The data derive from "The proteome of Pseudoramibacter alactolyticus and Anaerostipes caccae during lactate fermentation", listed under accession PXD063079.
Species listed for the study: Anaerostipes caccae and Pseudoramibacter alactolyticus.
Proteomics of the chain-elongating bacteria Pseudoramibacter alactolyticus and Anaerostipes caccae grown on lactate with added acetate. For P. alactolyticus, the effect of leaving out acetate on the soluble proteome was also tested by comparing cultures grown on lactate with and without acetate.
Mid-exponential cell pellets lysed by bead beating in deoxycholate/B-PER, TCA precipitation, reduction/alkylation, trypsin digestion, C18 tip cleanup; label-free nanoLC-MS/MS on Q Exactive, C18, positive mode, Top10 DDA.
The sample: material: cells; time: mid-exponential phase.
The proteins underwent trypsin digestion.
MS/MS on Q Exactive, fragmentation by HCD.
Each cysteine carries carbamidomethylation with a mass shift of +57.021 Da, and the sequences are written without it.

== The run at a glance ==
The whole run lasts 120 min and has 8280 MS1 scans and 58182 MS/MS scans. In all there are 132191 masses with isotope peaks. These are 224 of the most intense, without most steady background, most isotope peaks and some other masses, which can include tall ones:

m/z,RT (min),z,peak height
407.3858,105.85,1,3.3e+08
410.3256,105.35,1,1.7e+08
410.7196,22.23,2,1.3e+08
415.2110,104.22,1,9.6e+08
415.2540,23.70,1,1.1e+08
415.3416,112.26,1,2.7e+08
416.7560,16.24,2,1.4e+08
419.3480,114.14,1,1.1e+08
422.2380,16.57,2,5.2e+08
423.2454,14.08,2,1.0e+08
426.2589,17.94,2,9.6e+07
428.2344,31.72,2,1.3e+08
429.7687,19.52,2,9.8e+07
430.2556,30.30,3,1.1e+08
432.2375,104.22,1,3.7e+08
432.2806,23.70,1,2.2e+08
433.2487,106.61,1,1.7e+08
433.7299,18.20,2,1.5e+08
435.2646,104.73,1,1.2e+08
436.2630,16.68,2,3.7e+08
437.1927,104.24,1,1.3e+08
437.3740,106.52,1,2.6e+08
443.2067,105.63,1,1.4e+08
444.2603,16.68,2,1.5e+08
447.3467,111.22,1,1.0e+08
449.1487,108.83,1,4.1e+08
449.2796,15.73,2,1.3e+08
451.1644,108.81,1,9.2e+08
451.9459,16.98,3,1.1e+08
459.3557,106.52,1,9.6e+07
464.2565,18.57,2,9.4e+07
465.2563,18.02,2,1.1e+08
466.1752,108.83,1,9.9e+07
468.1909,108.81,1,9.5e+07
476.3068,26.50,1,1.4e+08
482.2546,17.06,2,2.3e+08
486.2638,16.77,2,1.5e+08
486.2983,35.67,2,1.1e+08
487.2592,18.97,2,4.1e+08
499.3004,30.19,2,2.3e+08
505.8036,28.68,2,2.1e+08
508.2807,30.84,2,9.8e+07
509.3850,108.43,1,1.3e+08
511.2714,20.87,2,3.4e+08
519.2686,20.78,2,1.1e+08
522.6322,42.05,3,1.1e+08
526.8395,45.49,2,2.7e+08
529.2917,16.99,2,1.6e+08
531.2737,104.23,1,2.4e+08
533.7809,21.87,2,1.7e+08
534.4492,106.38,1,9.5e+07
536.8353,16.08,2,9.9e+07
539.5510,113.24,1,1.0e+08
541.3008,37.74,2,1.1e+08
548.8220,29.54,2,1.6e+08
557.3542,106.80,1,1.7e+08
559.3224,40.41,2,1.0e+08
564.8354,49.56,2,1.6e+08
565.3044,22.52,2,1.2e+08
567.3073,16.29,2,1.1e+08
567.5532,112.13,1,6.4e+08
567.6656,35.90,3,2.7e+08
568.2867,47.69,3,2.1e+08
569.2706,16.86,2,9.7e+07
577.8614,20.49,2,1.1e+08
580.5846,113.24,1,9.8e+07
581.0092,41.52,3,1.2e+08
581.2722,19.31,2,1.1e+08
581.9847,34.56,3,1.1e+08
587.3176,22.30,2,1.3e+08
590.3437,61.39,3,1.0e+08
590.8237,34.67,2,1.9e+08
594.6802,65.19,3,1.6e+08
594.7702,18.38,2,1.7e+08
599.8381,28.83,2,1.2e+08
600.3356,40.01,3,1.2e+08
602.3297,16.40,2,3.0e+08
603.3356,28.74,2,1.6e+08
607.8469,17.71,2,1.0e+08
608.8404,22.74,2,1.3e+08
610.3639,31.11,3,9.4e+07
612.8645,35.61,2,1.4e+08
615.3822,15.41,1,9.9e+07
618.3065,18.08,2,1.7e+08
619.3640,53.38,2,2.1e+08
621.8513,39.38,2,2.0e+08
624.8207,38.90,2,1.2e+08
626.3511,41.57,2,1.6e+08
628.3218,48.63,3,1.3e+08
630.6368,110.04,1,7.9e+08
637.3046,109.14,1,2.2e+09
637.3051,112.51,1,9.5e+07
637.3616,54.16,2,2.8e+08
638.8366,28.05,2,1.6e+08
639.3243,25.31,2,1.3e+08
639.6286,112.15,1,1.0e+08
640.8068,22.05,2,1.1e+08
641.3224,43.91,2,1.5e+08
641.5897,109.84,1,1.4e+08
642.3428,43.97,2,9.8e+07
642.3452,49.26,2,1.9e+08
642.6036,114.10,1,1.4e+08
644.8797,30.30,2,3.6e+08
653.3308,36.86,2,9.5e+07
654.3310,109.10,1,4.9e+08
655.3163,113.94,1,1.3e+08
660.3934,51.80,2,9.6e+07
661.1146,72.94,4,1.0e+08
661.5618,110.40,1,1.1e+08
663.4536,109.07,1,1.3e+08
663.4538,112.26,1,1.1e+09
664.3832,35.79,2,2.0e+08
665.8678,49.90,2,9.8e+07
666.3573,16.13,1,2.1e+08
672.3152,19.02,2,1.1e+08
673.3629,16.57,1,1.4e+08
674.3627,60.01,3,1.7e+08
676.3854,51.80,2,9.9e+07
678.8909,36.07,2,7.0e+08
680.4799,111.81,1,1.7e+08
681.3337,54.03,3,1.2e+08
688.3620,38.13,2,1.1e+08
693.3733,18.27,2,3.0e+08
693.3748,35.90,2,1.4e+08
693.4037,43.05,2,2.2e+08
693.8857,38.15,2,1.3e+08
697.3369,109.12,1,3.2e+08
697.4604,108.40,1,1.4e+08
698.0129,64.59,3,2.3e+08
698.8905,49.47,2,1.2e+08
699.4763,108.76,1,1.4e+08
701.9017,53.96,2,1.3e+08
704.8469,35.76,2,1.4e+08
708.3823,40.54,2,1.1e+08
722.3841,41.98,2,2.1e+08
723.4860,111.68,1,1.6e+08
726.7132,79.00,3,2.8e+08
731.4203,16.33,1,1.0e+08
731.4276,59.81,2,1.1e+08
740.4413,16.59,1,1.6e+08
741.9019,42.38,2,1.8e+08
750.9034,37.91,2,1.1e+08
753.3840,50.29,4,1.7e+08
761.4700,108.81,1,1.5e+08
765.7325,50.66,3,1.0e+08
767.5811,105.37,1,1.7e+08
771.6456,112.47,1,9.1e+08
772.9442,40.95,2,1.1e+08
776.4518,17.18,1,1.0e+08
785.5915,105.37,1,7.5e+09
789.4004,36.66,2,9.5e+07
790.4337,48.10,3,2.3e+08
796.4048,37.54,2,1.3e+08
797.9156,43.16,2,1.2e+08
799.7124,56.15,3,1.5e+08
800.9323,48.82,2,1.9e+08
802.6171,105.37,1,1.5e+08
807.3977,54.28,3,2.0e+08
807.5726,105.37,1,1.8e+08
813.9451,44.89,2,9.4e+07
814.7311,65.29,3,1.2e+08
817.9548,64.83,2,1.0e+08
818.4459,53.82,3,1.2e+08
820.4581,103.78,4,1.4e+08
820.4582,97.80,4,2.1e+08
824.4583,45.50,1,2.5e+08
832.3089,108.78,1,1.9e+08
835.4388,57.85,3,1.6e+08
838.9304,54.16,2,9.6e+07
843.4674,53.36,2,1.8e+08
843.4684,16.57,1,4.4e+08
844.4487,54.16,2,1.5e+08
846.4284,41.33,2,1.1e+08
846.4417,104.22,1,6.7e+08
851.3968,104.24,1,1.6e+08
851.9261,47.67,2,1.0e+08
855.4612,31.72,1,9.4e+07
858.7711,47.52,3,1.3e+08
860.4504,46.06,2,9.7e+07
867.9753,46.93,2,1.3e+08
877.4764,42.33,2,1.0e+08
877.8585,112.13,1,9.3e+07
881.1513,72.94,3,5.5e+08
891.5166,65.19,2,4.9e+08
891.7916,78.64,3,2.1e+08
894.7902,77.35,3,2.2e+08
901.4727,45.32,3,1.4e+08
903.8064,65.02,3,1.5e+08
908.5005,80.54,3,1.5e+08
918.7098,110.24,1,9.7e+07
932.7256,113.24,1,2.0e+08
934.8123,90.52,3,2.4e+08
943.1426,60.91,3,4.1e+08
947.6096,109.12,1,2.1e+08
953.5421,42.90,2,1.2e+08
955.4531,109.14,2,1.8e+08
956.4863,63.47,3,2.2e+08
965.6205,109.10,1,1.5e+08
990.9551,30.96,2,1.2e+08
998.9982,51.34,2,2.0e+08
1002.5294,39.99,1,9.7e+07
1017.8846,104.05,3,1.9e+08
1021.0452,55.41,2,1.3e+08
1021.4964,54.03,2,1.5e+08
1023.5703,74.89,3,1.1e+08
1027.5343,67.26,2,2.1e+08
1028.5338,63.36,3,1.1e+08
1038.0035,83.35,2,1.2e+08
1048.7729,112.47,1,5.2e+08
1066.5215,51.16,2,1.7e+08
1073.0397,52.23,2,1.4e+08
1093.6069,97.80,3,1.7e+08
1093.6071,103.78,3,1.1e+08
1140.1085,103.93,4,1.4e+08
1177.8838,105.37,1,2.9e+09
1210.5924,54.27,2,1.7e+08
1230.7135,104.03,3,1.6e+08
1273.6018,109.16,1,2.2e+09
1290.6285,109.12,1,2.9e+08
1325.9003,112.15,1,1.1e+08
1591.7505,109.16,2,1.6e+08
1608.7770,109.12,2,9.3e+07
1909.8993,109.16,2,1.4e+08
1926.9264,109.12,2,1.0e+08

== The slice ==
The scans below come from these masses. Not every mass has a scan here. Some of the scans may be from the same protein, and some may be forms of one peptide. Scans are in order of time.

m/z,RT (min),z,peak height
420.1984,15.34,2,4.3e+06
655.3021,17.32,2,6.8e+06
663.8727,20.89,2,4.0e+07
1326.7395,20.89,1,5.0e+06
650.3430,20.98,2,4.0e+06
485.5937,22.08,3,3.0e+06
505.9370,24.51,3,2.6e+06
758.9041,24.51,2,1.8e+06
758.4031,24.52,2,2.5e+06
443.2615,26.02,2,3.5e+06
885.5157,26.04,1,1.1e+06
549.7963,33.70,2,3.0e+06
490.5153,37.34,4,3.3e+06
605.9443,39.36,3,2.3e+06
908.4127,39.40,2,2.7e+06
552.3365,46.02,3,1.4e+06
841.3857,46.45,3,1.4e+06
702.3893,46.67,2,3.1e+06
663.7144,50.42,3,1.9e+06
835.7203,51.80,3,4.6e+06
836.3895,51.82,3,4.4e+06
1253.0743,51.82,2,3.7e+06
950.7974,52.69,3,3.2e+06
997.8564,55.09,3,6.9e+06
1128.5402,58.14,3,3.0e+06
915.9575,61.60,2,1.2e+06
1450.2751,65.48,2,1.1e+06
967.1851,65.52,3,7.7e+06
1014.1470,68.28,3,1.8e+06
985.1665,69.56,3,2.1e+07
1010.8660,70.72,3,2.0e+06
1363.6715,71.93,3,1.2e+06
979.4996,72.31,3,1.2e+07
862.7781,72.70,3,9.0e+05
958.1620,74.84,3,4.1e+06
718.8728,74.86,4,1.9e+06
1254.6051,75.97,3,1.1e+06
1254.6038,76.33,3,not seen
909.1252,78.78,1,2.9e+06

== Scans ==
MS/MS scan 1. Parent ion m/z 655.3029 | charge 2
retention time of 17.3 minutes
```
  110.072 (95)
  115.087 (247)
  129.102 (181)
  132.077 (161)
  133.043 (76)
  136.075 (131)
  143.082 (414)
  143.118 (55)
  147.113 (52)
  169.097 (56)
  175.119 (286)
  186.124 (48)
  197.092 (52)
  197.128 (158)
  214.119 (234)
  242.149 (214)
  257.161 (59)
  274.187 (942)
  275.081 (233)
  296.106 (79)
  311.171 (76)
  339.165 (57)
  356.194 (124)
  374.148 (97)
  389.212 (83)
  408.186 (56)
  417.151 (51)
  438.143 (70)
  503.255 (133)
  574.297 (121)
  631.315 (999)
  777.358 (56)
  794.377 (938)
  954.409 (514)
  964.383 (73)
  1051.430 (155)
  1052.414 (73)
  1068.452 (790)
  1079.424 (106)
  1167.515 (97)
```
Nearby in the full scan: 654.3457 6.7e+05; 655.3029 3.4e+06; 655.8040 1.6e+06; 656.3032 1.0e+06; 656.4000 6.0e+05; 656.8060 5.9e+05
Leading candidate: AAVNCYGANDVR (prob. 99%)
Ions assigned: {"y1": 175.119, "y2": 274.187, "y3": 389.212, "y4": 503.255, "y5": 574.297, "y6": 631.315, "y7": 794.377, "y8": 954.409, "y9": 1068.452, "y10": 1167.515, "b2": 143.082, "b3": 242.149, "b4": 356.194, "y2-NH3": 257.161, "y7-NH3": 777.358, "y9-NH3": 1051.430, "b4-NH3": 339.165, "a2": 115.087, "internal VN-CO": 186.124, "internal VN": 214.119, "internal NC": 275.081, "internal VNC": 374.148, "internal NCY": 438.143, "immonium C(cam)": 133.043, "immonium Y": 136.075}

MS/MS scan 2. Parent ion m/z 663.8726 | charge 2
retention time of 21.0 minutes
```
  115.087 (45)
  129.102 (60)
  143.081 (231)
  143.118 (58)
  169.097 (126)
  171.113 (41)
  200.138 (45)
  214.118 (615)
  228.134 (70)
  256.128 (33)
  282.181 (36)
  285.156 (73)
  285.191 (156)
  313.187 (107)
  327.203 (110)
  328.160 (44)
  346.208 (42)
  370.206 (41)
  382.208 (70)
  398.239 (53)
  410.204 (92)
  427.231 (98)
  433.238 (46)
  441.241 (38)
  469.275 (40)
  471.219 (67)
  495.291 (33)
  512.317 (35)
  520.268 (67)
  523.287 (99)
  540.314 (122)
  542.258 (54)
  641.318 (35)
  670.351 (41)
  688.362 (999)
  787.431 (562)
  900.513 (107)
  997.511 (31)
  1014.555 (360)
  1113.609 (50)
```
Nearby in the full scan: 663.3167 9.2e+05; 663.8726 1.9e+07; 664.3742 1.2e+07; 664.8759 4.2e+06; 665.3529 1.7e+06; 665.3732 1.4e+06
Leading candidate: AAAVNIVPASSGAAK (prob. 99%)
Ions assigned: {"y4": 346.208, "y5": 433.238, "y6": 520.268, "y8": 688.362, "y9": 787.431, "y10": 900.513, "y11": 1014.555, "b2": 143.081, "b3": 214.118, "b4": 313.187, "b5": 427.231, "b6": 540.314, "y1-H2O": 129.102, "y2-H2O": 200.138, "y8-H2O": 670.351, "b5-NH3": 410.204, "b6-NH3": 523.287, "a2": 115.087, "a4": 285.191, "a6": 512.317, "internal AV-CO": 143.118, "internal PA": 169.097, "internal AV": 171.113, "internal NI": 228.134, "internal PAS": 256.128, "internal AVN": 285.156, "internal VNI": 327.203, "internal AVNI": 398.239, "internal PASSGA": 471.219}

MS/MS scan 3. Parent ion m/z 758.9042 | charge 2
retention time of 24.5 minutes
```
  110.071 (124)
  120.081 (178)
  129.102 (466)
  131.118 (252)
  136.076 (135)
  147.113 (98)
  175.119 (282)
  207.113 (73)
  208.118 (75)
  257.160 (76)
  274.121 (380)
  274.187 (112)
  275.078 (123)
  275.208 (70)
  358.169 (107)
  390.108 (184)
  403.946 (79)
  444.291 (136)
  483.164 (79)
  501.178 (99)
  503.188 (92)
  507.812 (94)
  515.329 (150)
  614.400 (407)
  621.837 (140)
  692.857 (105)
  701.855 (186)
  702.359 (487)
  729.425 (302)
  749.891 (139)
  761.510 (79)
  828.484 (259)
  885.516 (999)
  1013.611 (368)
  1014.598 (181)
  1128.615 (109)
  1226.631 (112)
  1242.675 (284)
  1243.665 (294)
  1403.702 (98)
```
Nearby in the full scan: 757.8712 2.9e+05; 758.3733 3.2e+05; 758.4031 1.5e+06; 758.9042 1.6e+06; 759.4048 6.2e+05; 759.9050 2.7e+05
Leading candidate: ICNDKGVDVAGIVR selected as M+1 (prob. 99%)
Ions assigned: {"y1": 175.119, "y2": 274.187, "y4": 444.291, "y5": 515.329, "y6": 614.400, "y7": 729.425, "y8": 828.484, "y9": 885.516, "y10": 1013.611, "y11": 1128.615, "y12": 1242.675, "y12++": 621.837, "y13++": 701.855, "b2": 274.121, "b4": 503.188, "y2-NH3": 257.160, "y13-H2O++": 692.857, "parent-NH3++": 749.891, "internal CN": 275.078, "internal NDK": 358.169, "internal CND": 390.108, "y13++ isotope": 702.359}

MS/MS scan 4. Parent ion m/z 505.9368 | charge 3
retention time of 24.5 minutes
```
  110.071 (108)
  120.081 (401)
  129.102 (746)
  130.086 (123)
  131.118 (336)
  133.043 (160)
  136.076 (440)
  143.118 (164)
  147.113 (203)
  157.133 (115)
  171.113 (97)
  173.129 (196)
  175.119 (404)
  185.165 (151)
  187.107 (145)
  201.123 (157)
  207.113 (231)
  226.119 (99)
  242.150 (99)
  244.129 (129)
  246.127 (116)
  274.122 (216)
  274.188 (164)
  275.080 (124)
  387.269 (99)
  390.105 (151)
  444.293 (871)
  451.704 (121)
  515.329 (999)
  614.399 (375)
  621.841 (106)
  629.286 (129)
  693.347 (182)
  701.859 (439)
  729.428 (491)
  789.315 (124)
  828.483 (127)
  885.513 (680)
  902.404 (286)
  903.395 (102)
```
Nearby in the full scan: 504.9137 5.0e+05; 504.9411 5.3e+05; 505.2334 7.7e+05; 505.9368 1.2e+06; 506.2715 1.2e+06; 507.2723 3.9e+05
Leading candidate: ICNDKGVDVAGIVR (prob. 99%)
Ions assigned: {"y1": 175.119, "y2": 274.188, "y3": 387.269, "y4": 444.293, "y5": 515.329, "y6": 614.399, "y7": 729.428, "y8": 828.483, "y9": 885.513, "y12++": 621.841, "y13++": 701.859, "b2": 274.122, "b8": 902.404, "b8++": 451.704, "y13-NH3++": 693.347, "a2": 246.127, "internal VA-CO": 143.118, "internal VA": 171.113, "internal AGI": 242.150, "internal DK": 244.129, "internal CN": 275.080, "internal CND": 390.105, "immonium C(cam)": 133.043}

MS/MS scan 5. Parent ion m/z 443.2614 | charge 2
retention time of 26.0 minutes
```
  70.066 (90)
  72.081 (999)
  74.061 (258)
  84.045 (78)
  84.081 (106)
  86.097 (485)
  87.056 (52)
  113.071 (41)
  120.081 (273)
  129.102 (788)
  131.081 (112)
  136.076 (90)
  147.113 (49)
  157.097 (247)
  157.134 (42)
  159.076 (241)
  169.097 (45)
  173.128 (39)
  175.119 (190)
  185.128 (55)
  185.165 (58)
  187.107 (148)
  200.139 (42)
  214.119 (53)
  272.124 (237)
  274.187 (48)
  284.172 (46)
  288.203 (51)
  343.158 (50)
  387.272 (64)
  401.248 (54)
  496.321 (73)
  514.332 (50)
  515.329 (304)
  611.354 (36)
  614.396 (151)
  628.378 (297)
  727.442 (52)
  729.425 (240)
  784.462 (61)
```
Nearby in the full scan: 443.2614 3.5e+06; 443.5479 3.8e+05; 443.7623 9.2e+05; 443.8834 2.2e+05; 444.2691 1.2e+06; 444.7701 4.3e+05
Compared with scan 4, this peptide measures about 630.28 Da lighter. The peaks in common include scan 4's y1, y2, y3, y5, y6 and y7. Moved by the same mass: scan 4's b8 to 272.124 (b3 here).
Leading candidate: GVDVAGIVR (prob. 90%)
Ions assigned: {"y1": 175.119, "y2": 274.187, "y3": 387.272, "y5": 515.329, "y6": 614.396, "y7": 729.425, "b2": 157.097, "b3": 272.124, "a2": 129.102, "internal DVAG": 343.158, "immonium V": 72.081, "immonium L/I": 86.097}

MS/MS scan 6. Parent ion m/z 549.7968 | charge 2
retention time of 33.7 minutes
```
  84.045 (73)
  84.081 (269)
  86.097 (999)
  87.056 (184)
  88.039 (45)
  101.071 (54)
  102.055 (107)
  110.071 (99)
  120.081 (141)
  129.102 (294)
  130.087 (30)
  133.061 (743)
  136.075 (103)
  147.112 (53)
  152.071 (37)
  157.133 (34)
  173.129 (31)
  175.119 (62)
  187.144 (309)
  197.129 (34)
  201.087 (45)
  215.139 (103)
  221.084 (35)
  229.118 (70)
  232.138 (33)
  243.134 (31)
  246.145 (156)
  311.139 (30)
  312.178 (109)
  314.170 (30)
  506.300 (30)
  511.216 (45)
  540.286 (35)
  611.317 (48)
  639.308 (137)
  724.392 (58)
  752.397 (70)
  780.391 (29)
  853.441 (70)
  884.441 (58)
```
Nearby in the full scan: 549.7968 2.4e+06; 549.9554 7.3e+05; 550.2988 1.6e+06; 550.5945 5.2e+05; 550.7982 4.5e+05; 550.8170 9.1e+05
Leading candidate: TIKYFAELN (prob. 80%)
Ions assigned: {"y1": 133.061, "y2": 246.145, "y7": 884.441, "b2": 215.139, "b4": 506.300, "b6": 724.392, "b7": 853.441, "y2-NH3": 229.118, "b2-H2O": 197.129, "a2": 187.144, "internal AE": 201.087, "internal EL": 243.134, "internal YF": 311.139, "internal AEL": 314.170, "internal YFAE": 511.216, "immonium E-H2O": 84.045, "immonium K-NH3": 84.081, "immonium L/I": 86.097, "immonium N": 87.056, "immonium E": 102.055, "immonium F": 120.081, "immonium Y": 136.075}

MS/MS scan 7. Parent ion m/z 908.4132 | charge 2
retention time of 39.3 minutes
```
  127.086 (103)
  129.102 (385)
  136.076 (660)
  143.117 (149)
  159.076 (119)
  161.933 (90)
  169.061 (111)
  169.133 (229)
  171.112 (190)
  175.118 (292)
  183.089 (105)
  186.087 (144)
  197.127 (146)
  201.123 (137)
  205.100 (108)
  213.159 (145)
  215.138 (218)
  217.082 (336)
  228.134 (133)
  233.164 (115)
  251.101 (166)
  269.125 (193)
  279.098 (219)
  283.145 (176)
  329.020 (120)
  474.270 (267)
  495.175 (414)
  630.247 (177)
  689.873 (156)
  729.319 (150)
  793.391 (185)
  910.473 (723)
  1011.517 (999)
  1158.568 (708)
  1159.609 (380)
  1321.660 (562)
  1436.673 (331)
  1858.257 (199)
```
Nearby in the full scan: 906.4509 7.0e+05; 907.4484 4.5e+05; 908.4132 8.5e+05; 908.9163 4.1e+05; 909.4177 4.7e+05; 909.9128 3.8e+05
Leading candidate: TDYDYFTGELHEVAR (prob. 99%)
Ions assigned: {"y1": 175.118, "y4": 474.270, "y8": 910.473, "y9": 1011.517, "y10": 1158.568, "y11": 1321.660, "y12": 1436.673, "b2": 217.082, "b4": 495.175, "internal VA-CO": 143.117, "internal TG": 159.076, "internal VA": 171.112, "internal DY-CO": 251.101, "internal DY": 279.098, "immonium Y": 136.076}

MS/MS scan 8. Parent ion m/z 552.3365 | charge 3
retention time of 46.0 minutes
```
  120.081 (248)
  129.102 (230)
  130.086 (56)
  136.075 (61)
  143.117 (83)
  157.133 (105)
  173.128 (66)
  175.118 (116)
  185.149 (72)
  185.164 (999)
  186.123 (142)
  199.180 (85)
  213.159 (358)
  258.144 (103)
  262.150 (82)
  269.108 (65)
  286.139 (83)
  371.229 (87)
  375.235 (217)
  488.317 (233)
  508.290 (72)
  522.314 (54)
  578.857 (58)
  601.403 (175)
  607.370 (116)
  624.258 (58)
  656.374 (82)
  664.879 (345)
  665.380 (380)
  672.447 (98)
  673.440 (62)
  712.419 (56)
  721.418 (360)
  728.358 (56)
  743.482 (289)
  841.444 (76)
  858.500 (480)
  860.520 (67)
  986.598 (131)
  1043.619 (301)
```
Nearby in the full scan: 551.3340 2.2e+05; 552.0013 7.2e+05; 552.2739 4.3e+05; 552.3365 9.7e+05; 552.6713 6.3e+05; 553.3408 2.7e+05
Leading candidate: VILN[Deamidated]GLGKDAALIISR selected as M+1 (prob. 90%)
Ions assigned: {"y1": 175.118, "y2": 262.150, "y3": 375.235, "y4": 488.317, "y5": 601.403, "y6": 672.447, "y7": 743.482, "y8": 858.500, "y9": 986.598, "y10": 1043.619, "y10++": 522.314, "y11++": 578.857, "y12++": 607.370, "y13++": 664.879, "y14++": 721.418, "b2": 213.159, "y13-NH3++": 656.374, "y14-H2O++": 712.419, "a2": 185.164, "internal GK": 186.123, "internal LN[Deamidated]G": 286.139, "y13++ isotope": 665.380}

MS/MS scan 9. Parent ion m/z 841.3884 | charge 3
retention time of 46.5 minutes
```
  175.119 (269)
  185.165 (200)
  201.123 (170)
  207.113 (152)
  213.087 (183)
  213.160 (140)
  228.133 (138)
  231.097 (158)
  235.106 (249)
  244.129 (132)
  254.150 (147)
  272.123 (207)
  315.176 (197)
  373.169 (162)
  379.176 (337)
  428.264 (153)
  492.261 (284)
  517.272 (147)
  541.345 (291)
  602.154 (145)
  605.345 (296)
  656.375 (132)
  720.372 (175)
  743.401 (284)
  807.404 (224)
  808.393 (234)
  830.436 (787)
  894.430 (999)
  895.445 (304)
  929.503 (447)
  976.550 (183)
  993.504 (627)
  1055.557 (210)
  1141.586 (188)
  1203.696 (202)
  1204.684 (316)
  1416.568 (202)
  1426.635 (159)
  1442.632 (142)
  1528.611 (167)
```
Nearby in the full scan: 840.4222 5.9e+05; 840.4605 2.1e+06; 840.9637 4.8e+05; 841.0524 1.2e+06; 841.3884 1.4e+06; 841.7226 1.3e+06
Leading candidate: AAETESFGYNTDEIVSSDIIGM[Oxidation]R selected as M+1 (prob. 90%)
Ions assigned: {"y1": 175.119, "y3": 379.176, "y4": 492.261, "y5": 605.345, "y6": 720.372, "y7": 807.404, "y8": 894.430, "y9": 993.504, "b3": 272.123, "b4": 373.169, "y3-CH4SO": 315.176, "y4-CH4SO": 428.264, "y5-CH4SO": 541.345, "y6-CH4SO": 656.375, "y7-CH4SO": 743.401, "y8-CH4SO": 830.436, "y9-CH4SO": 929.503, "a3": 244.129}

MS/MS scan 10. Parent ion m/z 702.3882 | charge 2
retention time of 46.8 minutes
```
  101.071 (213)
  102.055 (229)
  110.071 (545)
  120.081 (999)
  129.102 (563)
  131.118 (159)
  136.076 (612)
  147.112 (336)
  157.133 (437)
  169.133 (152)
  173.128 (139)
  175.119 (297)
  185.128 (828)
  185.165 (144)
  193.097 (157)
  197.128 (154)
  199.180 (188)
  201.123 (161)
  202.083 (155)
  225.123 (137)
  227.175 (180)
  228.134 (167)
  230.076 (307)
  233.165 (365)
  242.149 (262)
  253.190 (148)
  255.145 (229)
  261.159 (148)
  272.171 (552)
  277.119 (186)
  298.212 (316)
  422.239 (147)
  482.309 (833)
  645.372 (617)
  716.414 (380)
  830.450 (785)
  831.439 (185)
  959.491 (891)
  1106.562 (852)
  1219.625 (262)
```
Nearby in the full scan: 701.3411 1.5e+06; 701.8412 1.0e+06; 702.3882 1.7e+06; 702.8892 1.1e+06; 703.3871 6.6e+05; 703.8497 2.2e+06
Leading candidate: LALFENAYPIPR (prob. 99%)
Ions assigned: {"y1": 175.119, "y2": 272.171, "y4": 482.309, "y5": 645.372, "y6": 716.414, "y7": 830.450, "y8": 959.491, "y9": 1106.562, "b2": 185.128, "b3": 298.212, "y2-NH3": 255.145, "a2": 157.133, "internal LF-CO": 233.165, "internal LF": 261.159, "internal FE": 277.119, "immonium E": 102.055, "immonium F": 120.081, "immonium Y": 136.076}

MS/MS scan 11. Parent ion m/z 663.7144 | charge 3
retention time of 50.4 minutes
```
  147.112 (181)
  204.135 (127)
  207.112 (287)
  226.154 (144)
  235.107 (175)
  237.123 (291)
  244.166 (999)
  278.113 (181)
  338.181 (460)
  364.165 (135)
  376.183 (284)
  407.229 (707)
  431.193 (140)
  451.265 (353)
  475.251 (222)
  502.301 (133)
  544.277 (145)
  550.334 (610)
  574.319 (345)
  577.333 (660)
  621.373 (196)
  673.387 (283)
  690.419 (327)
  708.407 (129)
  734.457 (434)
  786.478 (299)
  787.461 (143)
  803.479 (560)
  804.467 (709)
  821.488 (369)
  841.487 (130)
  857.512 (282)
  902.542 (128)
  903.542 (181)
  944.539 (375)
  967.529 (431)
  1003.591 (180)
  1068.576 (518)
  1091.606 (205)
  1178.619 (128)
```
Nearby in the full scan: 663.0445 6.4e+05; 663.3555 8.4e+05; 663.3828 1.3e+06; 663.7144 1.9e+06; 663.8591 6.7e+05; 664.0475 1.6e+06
Leading candidate: LSHLVLASVTYNLGIYPK selected as M+1 (prob. 98%)
Ions assigned: {"y1": 147.112, "y2": 244.166, "y3": 407.229, "y5": 577.333, "y6": 690.419, "y7": 804.467, "y8": 967.529, "y9": 1068.576, "b3": 338.181, "b4": 451.265, "b5": 550.334, "b7": 734.457, "b8": 821.488, "y2-H2O": 226.154, "y6-NH3": 673.387, "b8-H2O": 803.479, "b9-H2O": 902.542, "b10-H2O": 1003.591, "b10-H2O++": 502.301, "internal YN": 278.113, "b9-H2O isotope": 903.542}

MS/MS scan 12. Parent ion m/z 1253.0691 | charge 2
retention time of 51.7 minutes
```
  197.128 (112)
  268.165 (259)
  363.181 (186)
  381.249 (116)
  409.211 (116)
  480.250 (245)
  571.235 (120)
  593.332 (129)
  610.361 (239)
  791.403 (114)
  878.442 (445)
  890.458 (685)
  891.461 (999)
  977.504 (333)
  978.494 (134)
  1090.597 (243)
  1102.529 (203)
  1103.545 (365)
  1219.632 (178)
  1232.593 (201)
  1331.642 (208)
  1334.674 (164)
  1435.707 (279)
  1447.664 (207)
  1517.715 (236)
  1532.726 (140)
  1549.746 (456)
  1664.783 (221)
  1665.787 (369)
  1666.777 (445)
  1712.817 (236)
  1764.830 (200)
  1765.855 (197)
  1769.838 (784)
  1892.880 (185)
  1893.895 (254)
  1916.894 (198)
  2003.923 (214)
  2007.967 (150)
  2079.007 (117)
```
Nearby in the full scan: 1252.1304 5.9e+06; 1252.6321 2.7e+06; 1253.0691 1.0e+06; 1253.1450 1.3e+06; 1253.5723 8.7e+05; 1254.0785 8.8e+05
Leading candidate: AAETESFGYNTDEIVSSDIIGMR (prob. 90%)
Ions assigned: {"y3": 363.181, "y7": 791.403, "y8": 878.442, "y9": 977.504, "y10": 1090.597, "y11": 1219.632, "y12": 1334.674, "y13": 1435.707, "y14": 1549.746, "y15": 1712.817, "y16": 1769.838, "y17": 1916.894, "y18": 2003.923, "y14-NH3": 1532.726, "b6-H2O": 571.235}

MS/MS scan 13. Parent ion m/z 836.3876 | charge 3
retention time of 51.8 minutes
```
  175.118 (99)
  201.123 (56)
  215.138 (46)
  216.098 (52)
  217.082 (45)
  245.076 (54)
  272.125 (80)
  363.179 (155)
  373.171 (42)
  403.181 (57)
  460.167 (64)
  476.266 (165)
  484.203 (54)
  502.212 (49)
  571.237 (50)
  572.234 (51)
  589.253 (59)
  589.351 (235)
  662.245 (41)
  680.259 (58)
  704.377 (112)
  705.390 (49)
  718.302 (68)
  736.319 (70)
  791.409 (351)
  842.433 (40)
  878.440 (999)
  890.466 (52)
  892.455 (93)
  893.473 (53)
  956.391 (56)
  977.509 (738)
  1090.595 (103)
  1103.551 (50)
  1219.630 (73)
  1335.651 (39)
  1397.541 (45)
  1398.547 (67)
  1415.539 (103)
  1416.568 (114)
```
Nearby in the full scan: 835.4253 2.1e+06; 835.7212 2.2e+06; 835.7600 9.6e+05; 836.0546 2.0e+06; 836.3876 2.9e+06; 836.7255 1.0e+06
Leading candidate: AAETESFGYNTDEIVSSDIIGMR selected as M+2 (prob. 95%)
Ions assigned: {"y1": 175.118, "y3": 363.179, "y4": 476.266, "y5": 589.351, "y6": 704.377, "y7": 791.409, "y8": 878.440, "y9": 977.509, "y10": 1090.595, "y11": 1219.630, "b3": 272.125, "b4": 373.171, "b5": 502.212, "b6": 589.253, "b7": 736.319, "b9": 956.391, "b13": 1415.539, "b5-H2O": 484.203, "b6-H2O": 571.237, "b7-H2O": 718.302, "b13-H2O": 1397.541, "b13-NH3": 1398.547, "internal NT": 216.098, "internal ES": 217.082, "internal DE": 245.076, "internal SSDI": 403.181, "internal NTDE": 460.167}

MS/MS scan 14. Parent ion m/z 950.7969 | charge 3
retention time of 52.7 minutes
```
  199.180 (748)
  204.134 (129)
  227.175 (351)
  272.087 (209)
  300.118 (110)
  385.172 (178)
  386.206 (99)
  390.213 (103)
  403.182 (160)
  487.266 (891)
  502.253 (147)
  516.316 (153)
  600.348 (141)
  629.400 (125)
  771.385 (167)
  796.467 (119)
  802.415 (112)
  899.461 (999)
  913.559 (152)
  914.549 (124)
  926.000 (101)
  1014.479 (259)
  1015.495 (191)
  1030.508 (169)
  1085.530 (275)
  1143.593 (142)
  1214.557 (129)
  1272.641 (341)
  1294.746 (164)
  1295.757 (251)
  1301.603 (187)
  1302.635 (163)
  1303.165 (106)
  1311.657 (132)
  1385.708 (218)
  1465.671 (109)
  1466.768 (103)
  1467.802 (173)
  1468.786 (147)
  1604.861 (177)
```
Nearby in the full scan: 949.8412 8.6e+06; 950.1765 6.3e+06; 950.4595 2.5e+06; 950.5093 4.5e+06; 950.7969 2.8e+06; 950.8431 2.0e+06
Leading candidate: DSSIVVDGKEIEIYSEADPSDLPWGK selected as M+1 (prob. 99%)
Ions assigned: {"y2": 204.134, "y3": 390.213, "y4": 487.266, "y5": 600.348, "y7": 802.415, "y8": 899.461, "y9": 1014.479, "y10": 1085.530, "y11": 1214.557, "y12": 1301.603, "b4": 403.182, "b5": 502.253, "b10": 1030.508, "b11": 1143.593, "b12": 1272.641, "b13": 1385.708, "b3-H2O": 272.087, "b4-H2O": 385.172, "b19-H2O++": 1015.495, "internal DPS": 300.118}

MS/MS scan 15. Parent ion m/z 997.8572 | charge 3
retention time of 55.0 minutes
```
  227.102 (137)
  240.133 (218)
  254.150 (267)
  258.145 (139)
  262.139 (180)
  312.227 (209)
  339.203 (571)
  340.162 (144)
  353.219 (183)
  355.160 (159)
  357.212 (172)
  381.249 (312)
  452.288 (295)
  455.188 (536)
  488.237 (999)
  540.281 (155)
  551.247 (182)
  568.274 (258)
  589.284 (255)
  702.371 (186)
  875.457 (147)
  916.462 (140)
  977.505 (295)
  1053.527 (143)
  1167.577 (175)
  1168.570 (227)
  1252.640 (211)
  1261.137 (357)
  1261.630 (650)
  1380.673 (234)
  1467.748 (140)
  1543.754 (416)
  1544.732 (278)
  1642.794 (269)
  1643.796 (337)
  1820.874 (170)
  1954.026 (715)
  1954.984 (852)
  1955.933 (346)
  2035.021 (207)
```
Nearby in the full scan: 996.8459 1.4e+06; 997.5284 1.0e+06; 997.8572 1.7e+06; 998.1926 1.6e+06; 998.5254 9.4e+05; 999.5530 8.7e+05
Leading candidate: VVISAPAGNDLPTIVYNVNHDVLTPEDK selected as M+1 (prob. 90%)
Ions assigned: {"y2": 262.139, "y4": 488.237, "y5": 589.284, "y6": 702.371, "y8": 916.462, "y9": 1053.527, "y10": 1167.577, "y12": 1380.673, "y13": 1543.754, "y14": 1642.794, "y17": 1954.026, "y17++": 977.505, "y23++": 1261.137, "b3": 312.227, "y21-NH3++": 1168.570, "y23-NH3++": 1252.640, "b4-H2O": 381.249, "b5-H2O": 452.288, "internal PE": 227.102, "internal APA": 240.133, "internal PAGN": 340.162, "internal PAGND": 455.188, "internal PAGNDL": 568.274, "y23++ isotope": 1261.630, "y14 isotope": 1643.796}

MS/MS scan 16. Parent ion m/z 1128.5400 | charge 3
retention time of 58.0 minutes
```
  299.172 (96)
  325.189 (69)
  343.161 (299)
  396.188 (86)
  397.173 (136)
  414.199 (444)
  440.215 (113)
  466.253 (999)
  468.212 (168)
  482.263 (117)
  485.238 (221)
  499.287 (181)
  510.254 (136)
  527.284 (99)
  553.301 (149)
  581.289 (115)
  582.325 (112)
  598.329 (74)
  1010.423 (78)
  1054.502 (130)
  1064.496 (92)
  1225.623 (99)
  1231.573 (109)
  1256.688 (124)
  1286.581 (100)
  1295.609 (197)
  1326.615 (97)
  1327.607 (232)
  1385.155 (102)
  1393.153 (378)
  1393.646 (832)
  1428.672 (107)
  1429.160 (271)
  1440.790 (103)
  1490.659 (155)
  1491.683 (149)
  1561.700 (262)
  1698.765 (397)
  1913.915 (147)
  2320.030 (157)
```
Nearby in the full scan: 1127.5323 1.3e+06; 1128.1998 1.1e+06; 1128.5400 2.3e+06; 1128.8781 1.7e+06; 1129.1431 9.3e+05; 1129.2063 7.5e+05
Leading candidate: ALNDLAPVQSGIMCTIHAYTGDQMTLDGPHR selected as M+1 (prob. 90%)
Ions assigned: {"y4": 466.253, "y5": 581.289, "y9": 1054.502, "y12": 1327.607, "y13": 1490.659, "y14": 1561.700, "y15": 1698.765, "y25++": 1393.153, "y26++": 1428.672, "b3": 299.172, "b4": 414.199, "b5": 527.284, "b6": 598.329, "y23-NH3++": 1286.581, "b4-H2O": 396.188, "b4-NH3": 397.173, "b5-NH3": 510.254, "a5": 499.287, "internal PVQ": 325.189, "internal LND": 343.161, "internal PVQSGI": 582.325, "y25++ isotope": 1393.646}

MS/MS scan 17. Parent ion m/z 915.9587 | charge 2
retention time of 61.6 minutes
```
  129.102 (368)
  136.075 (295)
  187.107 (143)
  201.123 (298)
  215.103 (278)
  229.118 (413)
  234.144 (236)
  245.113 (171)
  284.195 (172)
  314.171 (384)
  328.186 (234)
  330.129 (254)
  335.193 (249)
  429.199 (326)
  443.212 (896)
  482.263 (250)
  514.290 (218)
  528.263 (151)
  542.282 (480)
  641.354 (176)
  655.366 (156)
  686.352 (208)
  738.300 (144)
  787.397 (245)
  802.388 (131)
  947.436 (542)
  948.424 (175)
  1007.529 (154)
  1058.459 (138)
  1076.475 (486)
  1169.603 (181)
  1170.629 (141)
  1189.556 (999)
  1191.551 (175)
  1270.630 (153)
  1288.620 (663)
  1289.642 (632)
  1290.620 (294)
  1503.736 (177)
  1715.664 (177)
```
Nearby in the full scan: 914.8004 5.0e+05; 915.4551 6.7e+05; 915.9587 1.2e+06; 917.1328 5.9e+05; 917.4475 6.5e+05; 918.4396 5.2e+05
Leading candidate: LDVDVVLECTGFFTSK selected as M+1 (prob. 99%)
Ions assigned: {"y2": 234.144, "y3": 335.193, "y4": 482.263, "y6": 686.352, "y7": 787.397, "y8": 947.436, "y9": 1076.475, "y10": 1189.556, "y11": 1288.620, "b2": 229.118, "b3": 328.186, "b4": 443.212, "b5": 542.282, "b6": 641.354, "y1-H2O": 129.102, "y9-H2O": 1058.459, "y11-H2O": 1270.630, "a2": 201.123, "a5": 514.290, "internal DV-CO": 187.107, "internal DV": 215.103, "internal VDV": 314.171, "internal DVD": 330.129, "internal DVDV": 429.199}

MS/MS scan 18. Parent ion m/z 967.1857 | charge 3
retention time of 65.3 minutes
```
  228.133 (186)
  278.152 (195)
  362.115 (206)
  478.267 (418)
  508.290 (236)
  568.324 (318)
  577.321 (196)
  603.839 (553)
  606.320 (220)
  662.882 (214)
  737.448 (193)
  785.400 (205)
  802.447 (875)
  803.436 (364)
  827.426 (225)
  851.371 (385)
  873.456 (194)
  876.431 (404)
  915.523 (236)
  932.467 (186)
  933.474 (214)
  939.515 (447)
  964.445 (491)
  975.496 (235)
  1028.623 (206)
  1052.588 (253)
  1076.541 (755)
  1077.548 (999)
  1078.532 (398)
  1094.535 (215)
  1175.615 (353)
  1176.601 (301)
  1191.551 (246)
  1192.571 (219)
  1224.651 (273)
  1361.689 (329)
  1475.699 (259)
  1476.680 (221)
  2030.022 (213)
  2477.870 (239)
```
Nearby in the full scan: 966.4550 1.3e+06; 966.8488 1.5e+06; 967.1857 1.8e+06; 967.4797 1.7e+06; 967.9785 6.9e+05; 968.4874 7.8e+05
Leading candidate: IPTPAGSTTILTAVVDGQVTVDQVNAAMK selected as M+2 (prob. 85%)
Ions assigned: {"y2": 278.152, "y8": 876.431, "y9": 975.496, "y10": 1076.541, "y11": 1175.615, "y14": 1475.699, "b10": 939.515, "b11": 1052.588, "b7-H2O": 606.320, "y10 isotope": 1077.548}

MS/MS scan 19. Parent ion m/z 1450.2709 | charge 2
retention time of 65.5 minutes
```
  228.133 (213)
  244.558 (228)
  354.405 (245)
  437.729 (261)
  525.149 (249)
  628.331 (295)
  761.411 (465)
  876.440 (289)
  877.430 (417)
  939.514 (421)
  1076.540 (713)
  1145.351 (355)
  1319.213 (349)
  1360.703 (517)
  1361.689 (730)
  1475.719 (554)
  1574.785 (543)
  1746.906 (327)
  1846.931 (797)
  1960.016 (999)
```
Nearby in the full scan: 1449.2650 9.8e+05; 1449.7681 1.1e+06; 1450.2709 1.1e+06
Leading candidate: IPTPAGSTTILTAVVDGQVTVDQVNAAMK selected as M+2 (prob. 90%)
Ions assigned: {"y7": 761.411, "y8": 876.440, "y10": 1076.540, "y13": 1360.703, "y14": 1475.719, "y15": 1574.785, "b10": 939.514}

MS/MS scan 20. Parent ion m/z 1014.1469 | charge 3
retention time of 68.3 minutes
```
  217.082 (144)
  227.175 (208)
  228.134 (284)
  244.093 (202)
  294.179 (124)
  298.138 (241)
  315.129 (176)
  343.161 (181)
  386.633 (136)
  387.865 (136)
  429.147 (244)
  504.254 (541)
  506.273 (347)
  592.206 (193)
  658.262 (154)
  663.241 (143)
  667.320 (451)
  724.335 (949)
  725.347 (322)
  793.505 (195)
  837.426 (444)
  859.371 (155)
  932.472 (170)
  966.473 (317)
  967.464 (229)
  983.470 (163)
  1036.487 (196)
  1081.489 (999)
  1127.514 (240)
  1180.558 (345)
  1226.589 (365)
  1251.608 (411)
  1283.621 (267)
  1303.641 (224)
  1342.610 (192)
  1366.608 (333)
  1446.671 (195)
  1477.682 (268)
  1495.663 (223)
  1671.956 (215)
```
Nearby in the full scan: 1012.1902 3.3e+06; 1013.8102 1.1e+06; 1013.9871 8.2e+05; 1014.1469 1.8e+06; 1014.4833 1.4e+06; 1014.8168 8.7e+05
Leading candidate: DTVYYDKELVGYVQDAVDELGYSNQR selected as M+1 (prob. 85%) / DTVYYDKELVGYVQ[Deamidated]DAVDELGYSNQR (prob. 10%)
Ions assigned, taking the likeliest candidate: {"y4": 504.254, "y5": 667.320, "y6": 724.335, "y7": 837.426, "y8": 966.473, "y9": 1081.489, "y10": 1180.558, "y11": 1251.608, "y12": 1366.608, "b2": 217.082, "b9": 1127.514, "b10": 1226.589, "b11": 1283.621, "b12": 1446.671, "y13-NH3": 1477.682, "b3-H2O": 298.138, "internal VQ": 228.134, "internal QD": 244.093, "internal QDA": 315.129, "internal VQD": 343.161}

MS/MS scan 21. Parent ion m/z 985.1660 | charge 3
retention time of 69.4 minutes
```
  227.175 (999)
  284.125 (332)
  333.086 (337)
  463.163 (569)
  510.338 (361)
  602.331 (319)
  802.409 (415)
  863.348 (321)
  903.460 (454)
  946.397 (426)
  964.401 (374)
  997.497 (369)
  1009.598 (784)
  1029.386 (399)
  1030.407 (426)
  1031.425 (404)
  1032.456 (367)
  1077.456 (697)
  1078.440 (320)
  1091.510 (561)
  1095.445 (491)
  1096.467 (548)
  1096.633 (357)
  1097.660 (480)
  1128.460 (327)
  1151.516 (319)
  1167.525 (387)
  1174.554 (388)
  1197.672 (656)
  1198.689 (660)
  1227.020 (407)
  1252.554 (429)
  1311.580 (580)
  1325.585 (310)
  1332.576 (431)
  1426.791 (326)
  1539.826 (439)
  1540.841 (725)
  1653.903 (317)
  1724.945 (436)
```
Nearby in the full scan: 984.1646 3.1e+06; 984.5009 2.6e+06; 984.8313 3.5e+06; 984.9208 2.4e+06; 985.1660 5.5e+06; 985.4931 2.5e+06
Leading candidate: QM[Oxidation]FGAEGYEVVAINDLTSPSMLAHLLK selected as M+3 (prob. 85%)
Ions assigned: {"y4": 510.338, "y9": 1009.598, "y10": 1096.633, "y11": 1197.672, "y14": 1539.826, "b9": 1029.386, "b10": 1128.460, "b4-NH3": 463.163, "y14 isotope": 1540.841}

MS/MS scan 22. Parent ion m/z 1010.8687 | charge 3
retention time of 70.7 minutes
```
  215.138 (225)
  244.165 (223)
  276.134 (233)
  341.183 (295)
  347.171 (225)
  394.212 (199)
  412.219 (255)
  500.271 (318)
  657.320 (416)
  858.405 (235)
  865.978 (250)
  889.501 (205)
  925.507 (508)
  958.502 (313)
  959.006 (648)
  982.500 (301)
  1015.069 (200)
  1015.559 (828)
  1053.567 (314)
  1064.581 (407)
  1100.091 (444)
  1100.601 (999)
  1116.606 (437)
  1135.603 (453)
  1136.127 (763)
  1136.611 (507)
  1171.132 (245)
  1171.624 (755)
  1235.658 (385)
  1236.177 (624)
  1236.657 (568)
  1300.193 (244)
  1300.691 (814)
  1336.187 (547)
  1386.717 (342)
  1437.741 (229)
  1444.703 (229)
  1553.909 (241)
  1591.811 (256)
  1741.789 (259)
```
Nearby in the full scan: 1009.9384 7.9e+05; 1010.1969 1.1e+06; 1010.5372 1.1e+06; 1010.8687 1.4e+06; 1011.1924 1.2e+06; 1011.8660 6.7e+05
Leading candidate: GVTTAEEAAAVIGEGLQAFTIPGSVAEQRR selected as M+2 (prob. 90%)
Ions assigned: {"y9++": 500.271, "y18++": 958.502, "y20++": 1064.581, "y21++": 1100.091, "y22++": 1135.603, "y23++": 1171.132, "y24++": 1235.658, "y25++": 1300.193, "b4-H2O": 341.183, "b5-H2O": 412.219, "internal QAF": 347.171, "y18++ isotope": 959.006, "y21++ isotope": 1100.601, "y23++ isotope": 1171.624, "y25++ isotope": 1300.691}

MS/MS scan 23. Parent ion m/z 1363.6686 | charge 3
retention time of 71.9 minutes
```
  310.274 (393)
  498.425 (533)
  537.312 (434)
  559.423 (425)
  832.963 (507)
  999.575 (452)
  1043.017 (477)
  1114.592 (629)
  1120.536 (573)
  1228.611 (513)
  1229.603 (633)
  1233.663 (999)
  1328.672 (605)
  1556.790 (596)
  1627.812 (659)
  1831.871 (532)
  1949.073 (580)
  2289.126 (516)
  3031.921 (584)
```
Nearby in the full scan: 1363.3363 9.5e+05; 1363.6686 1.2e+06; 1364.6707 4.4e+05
Leading candidate: VGLGHGNLGAMLLNEDTECFAFLAGHESFAAAEGAIGIAR selected as M+2 (prob. 50%)
Ions assigned: {"y11": 999.575, "y16": 1556.790, "y17": 1627.812, "b13": 1233.663}

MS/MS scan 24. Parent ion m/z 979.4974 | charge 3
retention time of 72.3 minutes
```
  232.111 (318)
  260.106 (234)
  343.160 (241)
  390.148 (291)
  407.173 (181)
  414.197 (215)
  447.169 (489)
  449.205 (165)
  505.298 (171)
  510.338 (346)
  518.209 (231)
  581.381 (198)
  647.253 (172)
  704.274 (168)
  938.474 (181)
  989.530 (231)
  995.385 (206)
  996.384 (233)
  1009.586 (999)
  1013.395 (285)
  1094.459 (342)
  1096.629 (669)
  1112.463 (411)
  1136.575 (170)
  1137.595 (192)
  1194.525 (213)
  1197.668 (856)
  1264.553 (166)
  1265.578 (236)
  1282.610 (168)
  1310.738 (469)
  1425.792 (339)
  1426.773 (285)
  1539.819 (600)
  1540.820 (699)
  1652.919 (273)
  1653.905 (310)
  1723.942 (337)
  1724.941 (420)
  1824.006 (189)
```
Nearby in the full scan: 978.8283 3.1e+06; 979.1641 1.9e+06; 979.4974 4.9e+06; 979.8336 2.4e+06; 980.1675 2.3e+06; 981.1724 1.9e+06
Leading candidate: QMFGAEGYEVVAINDLTSPSMLAHLLK selected as M+2 (prob. 95%)
Ions assigned: {"y4": 510.338, "y5": 581.381, "y9": 1009.586, "y9++": 505.298, "y10": 1096.629, "y11": 1197.668, "y12": 1310.738, "y13": 1425.792, "y14": 1539.819, "y15": 1652.919, "y16": 1723.942, "b2": 260.106, "b3": 407.173, "b9": 1013.395, "b10": 1112.463, "b3-NH3": 390.148, "b4-NH3": 447.169, "b5-NH3": 518.209, "b6-NH3": 647.253, "b7-NH3": 704.274, "b9-H2O": 995.385, "b9-NH3": 996.384, "b10-H2O": 1094.459, "b11-NH3": 1194.525, "b12-H2O": 1264.553, "a2": 232.111, "internal IND": 343.160, "internal AIND": 414.197, "internal GYEV": 449.205, "y14 isotope": 1540.820, "y16 isotope": 1724.941}

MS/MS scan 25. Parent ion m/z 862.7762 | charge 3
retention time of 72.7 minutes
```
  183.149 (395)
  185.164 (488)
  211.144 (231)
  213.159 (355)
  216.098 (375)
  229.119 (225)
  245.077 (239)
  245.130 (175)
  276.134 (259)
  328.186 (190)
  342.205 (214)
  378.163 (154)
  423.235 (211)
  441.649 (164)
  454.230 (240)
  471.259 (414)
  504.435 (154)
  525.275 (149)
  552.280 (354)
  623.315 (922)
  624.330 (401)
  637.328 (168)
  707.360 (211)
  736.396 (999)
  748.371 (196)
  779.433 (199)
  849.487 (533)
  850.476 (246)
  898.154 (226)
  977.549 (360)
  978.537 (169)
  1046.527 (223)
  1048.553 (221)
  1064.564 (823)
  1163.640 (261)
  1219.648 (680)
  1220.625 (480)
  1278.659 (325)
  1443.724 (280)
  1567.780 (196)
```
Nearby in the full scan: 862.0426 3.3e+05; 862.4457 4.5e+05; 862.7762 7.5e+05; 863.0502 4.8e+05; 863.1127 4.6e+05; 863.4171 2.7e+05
Leading candidate: GVTNVAVYDVSTTDVSQLIAETFR selected as M+1 (prob. 90%)
Ions assigned: {"y3": 423.235, "y4": 552.280, "y5": 623.315, "y6": 736.396, "y7": 849.487, "y8": 977.549, "y9": 1064.564, "y10": 1163.640, "y11": 1278.659, "y14": 1567.780, "b5": 471.259, "b5-NH3": 454.230, "b6-NH3": 525.275, "b7-NH3": 624.330, "internal TN": 216.098, "internal VYD": 378.163}

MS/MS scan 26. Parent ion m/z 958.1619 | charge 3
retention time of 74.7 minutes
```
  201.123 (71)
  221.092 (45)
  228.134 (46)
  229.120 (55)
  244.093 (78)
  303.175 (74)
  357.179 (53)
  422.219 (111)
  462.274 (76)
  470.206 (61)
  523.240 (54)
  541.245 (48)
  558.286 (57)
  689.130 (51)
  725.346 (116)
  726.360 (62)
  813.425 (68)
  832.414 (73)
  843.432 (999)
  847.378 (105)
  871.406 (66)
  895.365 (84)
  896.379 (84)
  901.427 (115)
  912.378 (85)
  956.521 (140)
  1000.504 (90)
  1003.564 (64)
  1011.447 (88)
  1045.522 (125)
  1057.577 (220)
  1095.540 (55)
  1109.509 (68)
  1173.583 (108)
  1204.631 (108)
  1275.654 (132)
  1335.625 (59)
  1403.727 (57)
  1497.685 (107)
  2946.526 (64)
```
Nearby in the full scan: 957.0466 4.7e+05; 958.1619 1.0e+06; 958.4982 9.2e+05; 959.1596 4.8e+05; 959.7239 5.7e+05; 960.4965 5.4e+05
Leading candidate: GVTTAEEAAAVIGEGLQAFTIPGSVAEQR (prob. 90%)
Ions assigned: {"y2": 303.175, "y8": 843.432, "y8++": 422.219, "y9": 956.521, "y10": 1057.577, "y11": 1204.631, "y12": 1275.654, "y13": 1403.727, "b10": 901.427, "b11": 1000.504, "internal VT": 201.123, "internal GEG": 244.093, "internal IGEG": 357.179}

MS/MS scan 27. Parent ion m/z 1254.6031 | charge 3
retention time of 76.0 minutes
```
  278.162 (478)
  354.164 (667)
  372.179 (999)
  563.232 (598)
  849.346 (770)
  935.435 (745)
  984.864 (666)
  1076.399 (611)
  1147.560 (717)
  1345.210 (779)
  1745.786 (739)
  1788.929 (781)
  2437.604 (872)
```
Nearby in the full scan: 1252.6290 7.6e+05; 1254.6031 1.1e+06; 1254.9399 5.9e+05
Leading candidate: EIEIYSEADPSDLPWGKLDVDVVLECTGFFTSK selected as M+2 (prob. 45%)
Ions assigned: {"b3": 372.179, "b8": 935.435, "b15": 1745.786, "b3-H2O": 354.164}

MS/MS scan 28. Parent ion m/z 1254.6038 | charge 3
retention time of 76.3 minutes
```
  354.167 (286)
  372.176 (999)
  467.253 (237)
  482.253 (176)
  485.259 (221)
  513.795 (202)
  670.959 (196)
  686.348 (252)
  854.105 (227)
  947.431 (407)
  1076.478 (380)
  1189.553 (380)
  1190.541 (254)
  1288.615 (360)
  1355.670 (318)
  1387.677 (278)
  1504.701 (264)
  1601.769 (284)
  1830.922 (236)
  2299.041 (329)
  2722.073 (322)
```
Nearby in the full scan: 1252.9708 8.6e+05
Leading candidate: EIEIYSEADPSDLPWGKLDVDVVLECTGFFTSK selected as M+2 (prob. 90%)
Ions assigned: {"y4": 482.253, "y6": 686.348, "y8": 947.431, "y9": 1076.478, "y10": 1189.553, "y11": 1288.615, "y12": 1387.677, "y14": 1601.769, "y24++": 1355.670, "b3": 372.176, "b4": 485.259, "y27-NH3++": 1504.701, "b3-H2O": 354.167, "b4-H2O": 467.253}

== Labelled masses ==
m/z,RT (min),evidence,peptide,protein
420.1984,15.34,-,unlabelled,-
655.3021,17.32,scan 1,AAVNCYGANDVR,GGGtGRT protein (E6MGP4)
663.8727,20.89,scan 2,AAAVNIVPASSGAAK,gap
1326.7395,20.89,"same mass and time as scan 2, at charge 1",AAAVNIVPASSGAAK,gap
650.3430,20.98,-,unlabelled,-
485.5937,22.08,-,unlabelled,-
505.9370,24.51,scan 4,ICNDKGVDVAGIVR,GGGtGRT protein (E6MGP4)
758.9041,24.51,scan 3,ICNDKGVDVAGIVR selected as M+1,GGGtGRT protein (E6MGP4)
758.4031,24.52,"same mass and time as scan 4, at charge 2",ICNDKGVDVAGIVR,GGGtGRT protein (E6MGP4)
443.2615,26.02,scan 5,GVDVAGIVR,GGGtGRT protein (E6MGP4)
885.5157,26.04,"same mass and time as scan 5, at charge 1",GVDVAGIVR,GGGtGRT protein (E6MGP4)
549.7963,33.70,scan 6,TIKYFAELN (uncertain),"gap, if the peptide is right"
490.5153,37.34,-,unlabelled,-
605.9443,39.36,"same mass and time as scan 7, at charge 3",TDYDYFTGELHEVAR,GGGtGRT protein (E6MGP4)
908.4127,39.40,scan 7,TDYDYFTGELHEVAR,GGGtGRT protein (E6MGP4)
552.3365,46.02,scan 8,VILN[Deamidated]GLGKDAALIISR selected as M+1,GGGtGRT protein (E6MGP4)
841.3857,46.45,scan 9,AAETESFGYNTDEIVSSDIIGM[Oxidation]R selected as M+1,gap
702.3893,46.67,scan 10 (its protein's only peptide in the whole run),LALFENAYPIPR,Metallo-beta-lactamase domain protein (E6MIQ5) (rests on one peptide)
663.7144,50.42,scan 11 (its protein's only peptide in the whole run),LSHLVLASVTYNLGIYPK selected as M+1,Metallo-beta-lactamase domain protein (E6MIQ5) (rests on one peptide)
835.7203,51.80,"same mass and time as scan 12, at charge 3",AAETESFGYNTDEIVSSDIIGMR,gap
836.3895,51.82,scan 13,AAETESFGYNTDEIVSSDIIGMR selected as M+2,gap
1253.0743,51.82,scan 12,AAETESFGYNTDEIVSSDIIGMR,gap
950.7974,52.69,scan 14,DSSIVVDGKEIEIYSEADPSDLPWGK selected as M+1,gap
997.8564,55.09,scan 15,VVISAPAGNDLPTIVYNVNHDVLTPEDK selected as M+1,gap
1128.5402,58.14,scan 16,ALNDLAPVQSGIMCTIHAYTGDQMTLDGPHR selected as M+1,gap
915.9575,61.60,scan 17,LDVDVVLECTGFFTSK selected as M+1,gap
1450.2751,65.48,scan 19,IPTPAGSTTILTAVVDGQVTVDQVNAAMK selected as M+2,gap
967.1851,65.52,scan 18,IPTPAGSTTILTAVVDGQVTVDQVNAAMK selected as M+2,gap
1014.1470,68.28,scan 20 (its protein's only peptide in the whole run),DTVYYDKELVGYVQDAVDELGYSNQR selected as M+1,"Amidase, hydantoinase/carbamoylase family (E6ME52) (rests on one peptide)"
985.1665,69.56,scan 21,QM[Oxidation]FGAEGYEVVAINDLTSPSMLAHLLK selected as M+3,gap
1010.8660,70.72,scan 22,GVTTAEEAAAVIGEGLQAFTIPGSVAEQRR selected as M+2,GGGtGRT protein (E6MGP4)
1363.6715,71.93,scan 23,VGLGHGNLGAMLLNEDTECFAFLAGHESFAAAEGAIGIAR selected as M+2 (uncertain),"GGGtGRT protein (E6MGP4), if the peptide is right"
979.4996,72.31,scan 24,QMFGAEGYEVVAINDLTSPSMLAHLLK selected as M+2,gap
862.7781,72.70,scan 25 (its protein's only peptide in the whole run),GVTNVAVYDVSTTDVSQLIAETFR selected as M+1,Metallo-beta-lactamase domain protein (E6MIQ5) (rests on one peptide)
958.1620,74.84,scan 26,GVTTAEEAAAVIGEGLQAFTIPGSVAEQR,GGGtGRT protein (E6MGP4)
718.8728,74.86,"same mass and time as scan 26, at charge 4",GVTTAEEAAAVIGEGLQAFTIPGSVAEQR,GGGtGRT protein (E6MGP4)
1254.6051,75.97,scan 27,EIEIYSEADPSDLPWGKLDVDVVLECTGFFTSK selected as M+2 (only a guess),"gap, if the peptide is right"
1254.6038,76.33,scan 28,EIEIYSEADPSDLPWGKLDVDVVLECTGFFTSK selected as M+2,gap
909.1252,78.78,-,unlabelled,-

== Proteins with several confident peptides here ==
- Scans 1, 3, 4, 5, 7, 8, 22 and 26: 7 peptides of GGGtGRT protein (HMP0721_1177, E6MGP4). These scans cover residues 32-45, 70-99, 151-166, 175-189 and 198-209 of its 332 residues. Scan 23 may belong here too.
- Scans 2, 9, 12, 13, 14, 15, 16, 17, 18, 19, 21, 24 and 28: 9 peptides of Glyceraldehyde-3-phosphate dehydrogenase (gap, E6MEK7). These scans cover residues 20-46, 64-105, 119-146, 164-194, 203-217 and 237-288 of its 337 residues. Scans 6 and 27 may belong here too.
- Scans 10, 11 and 25: 3 peptides of Metallo-beta-lactamase domain protein (HMP0721_1890, E6MIQ5). These scans cover residues 21-32 and 284-325 of its 405 residues.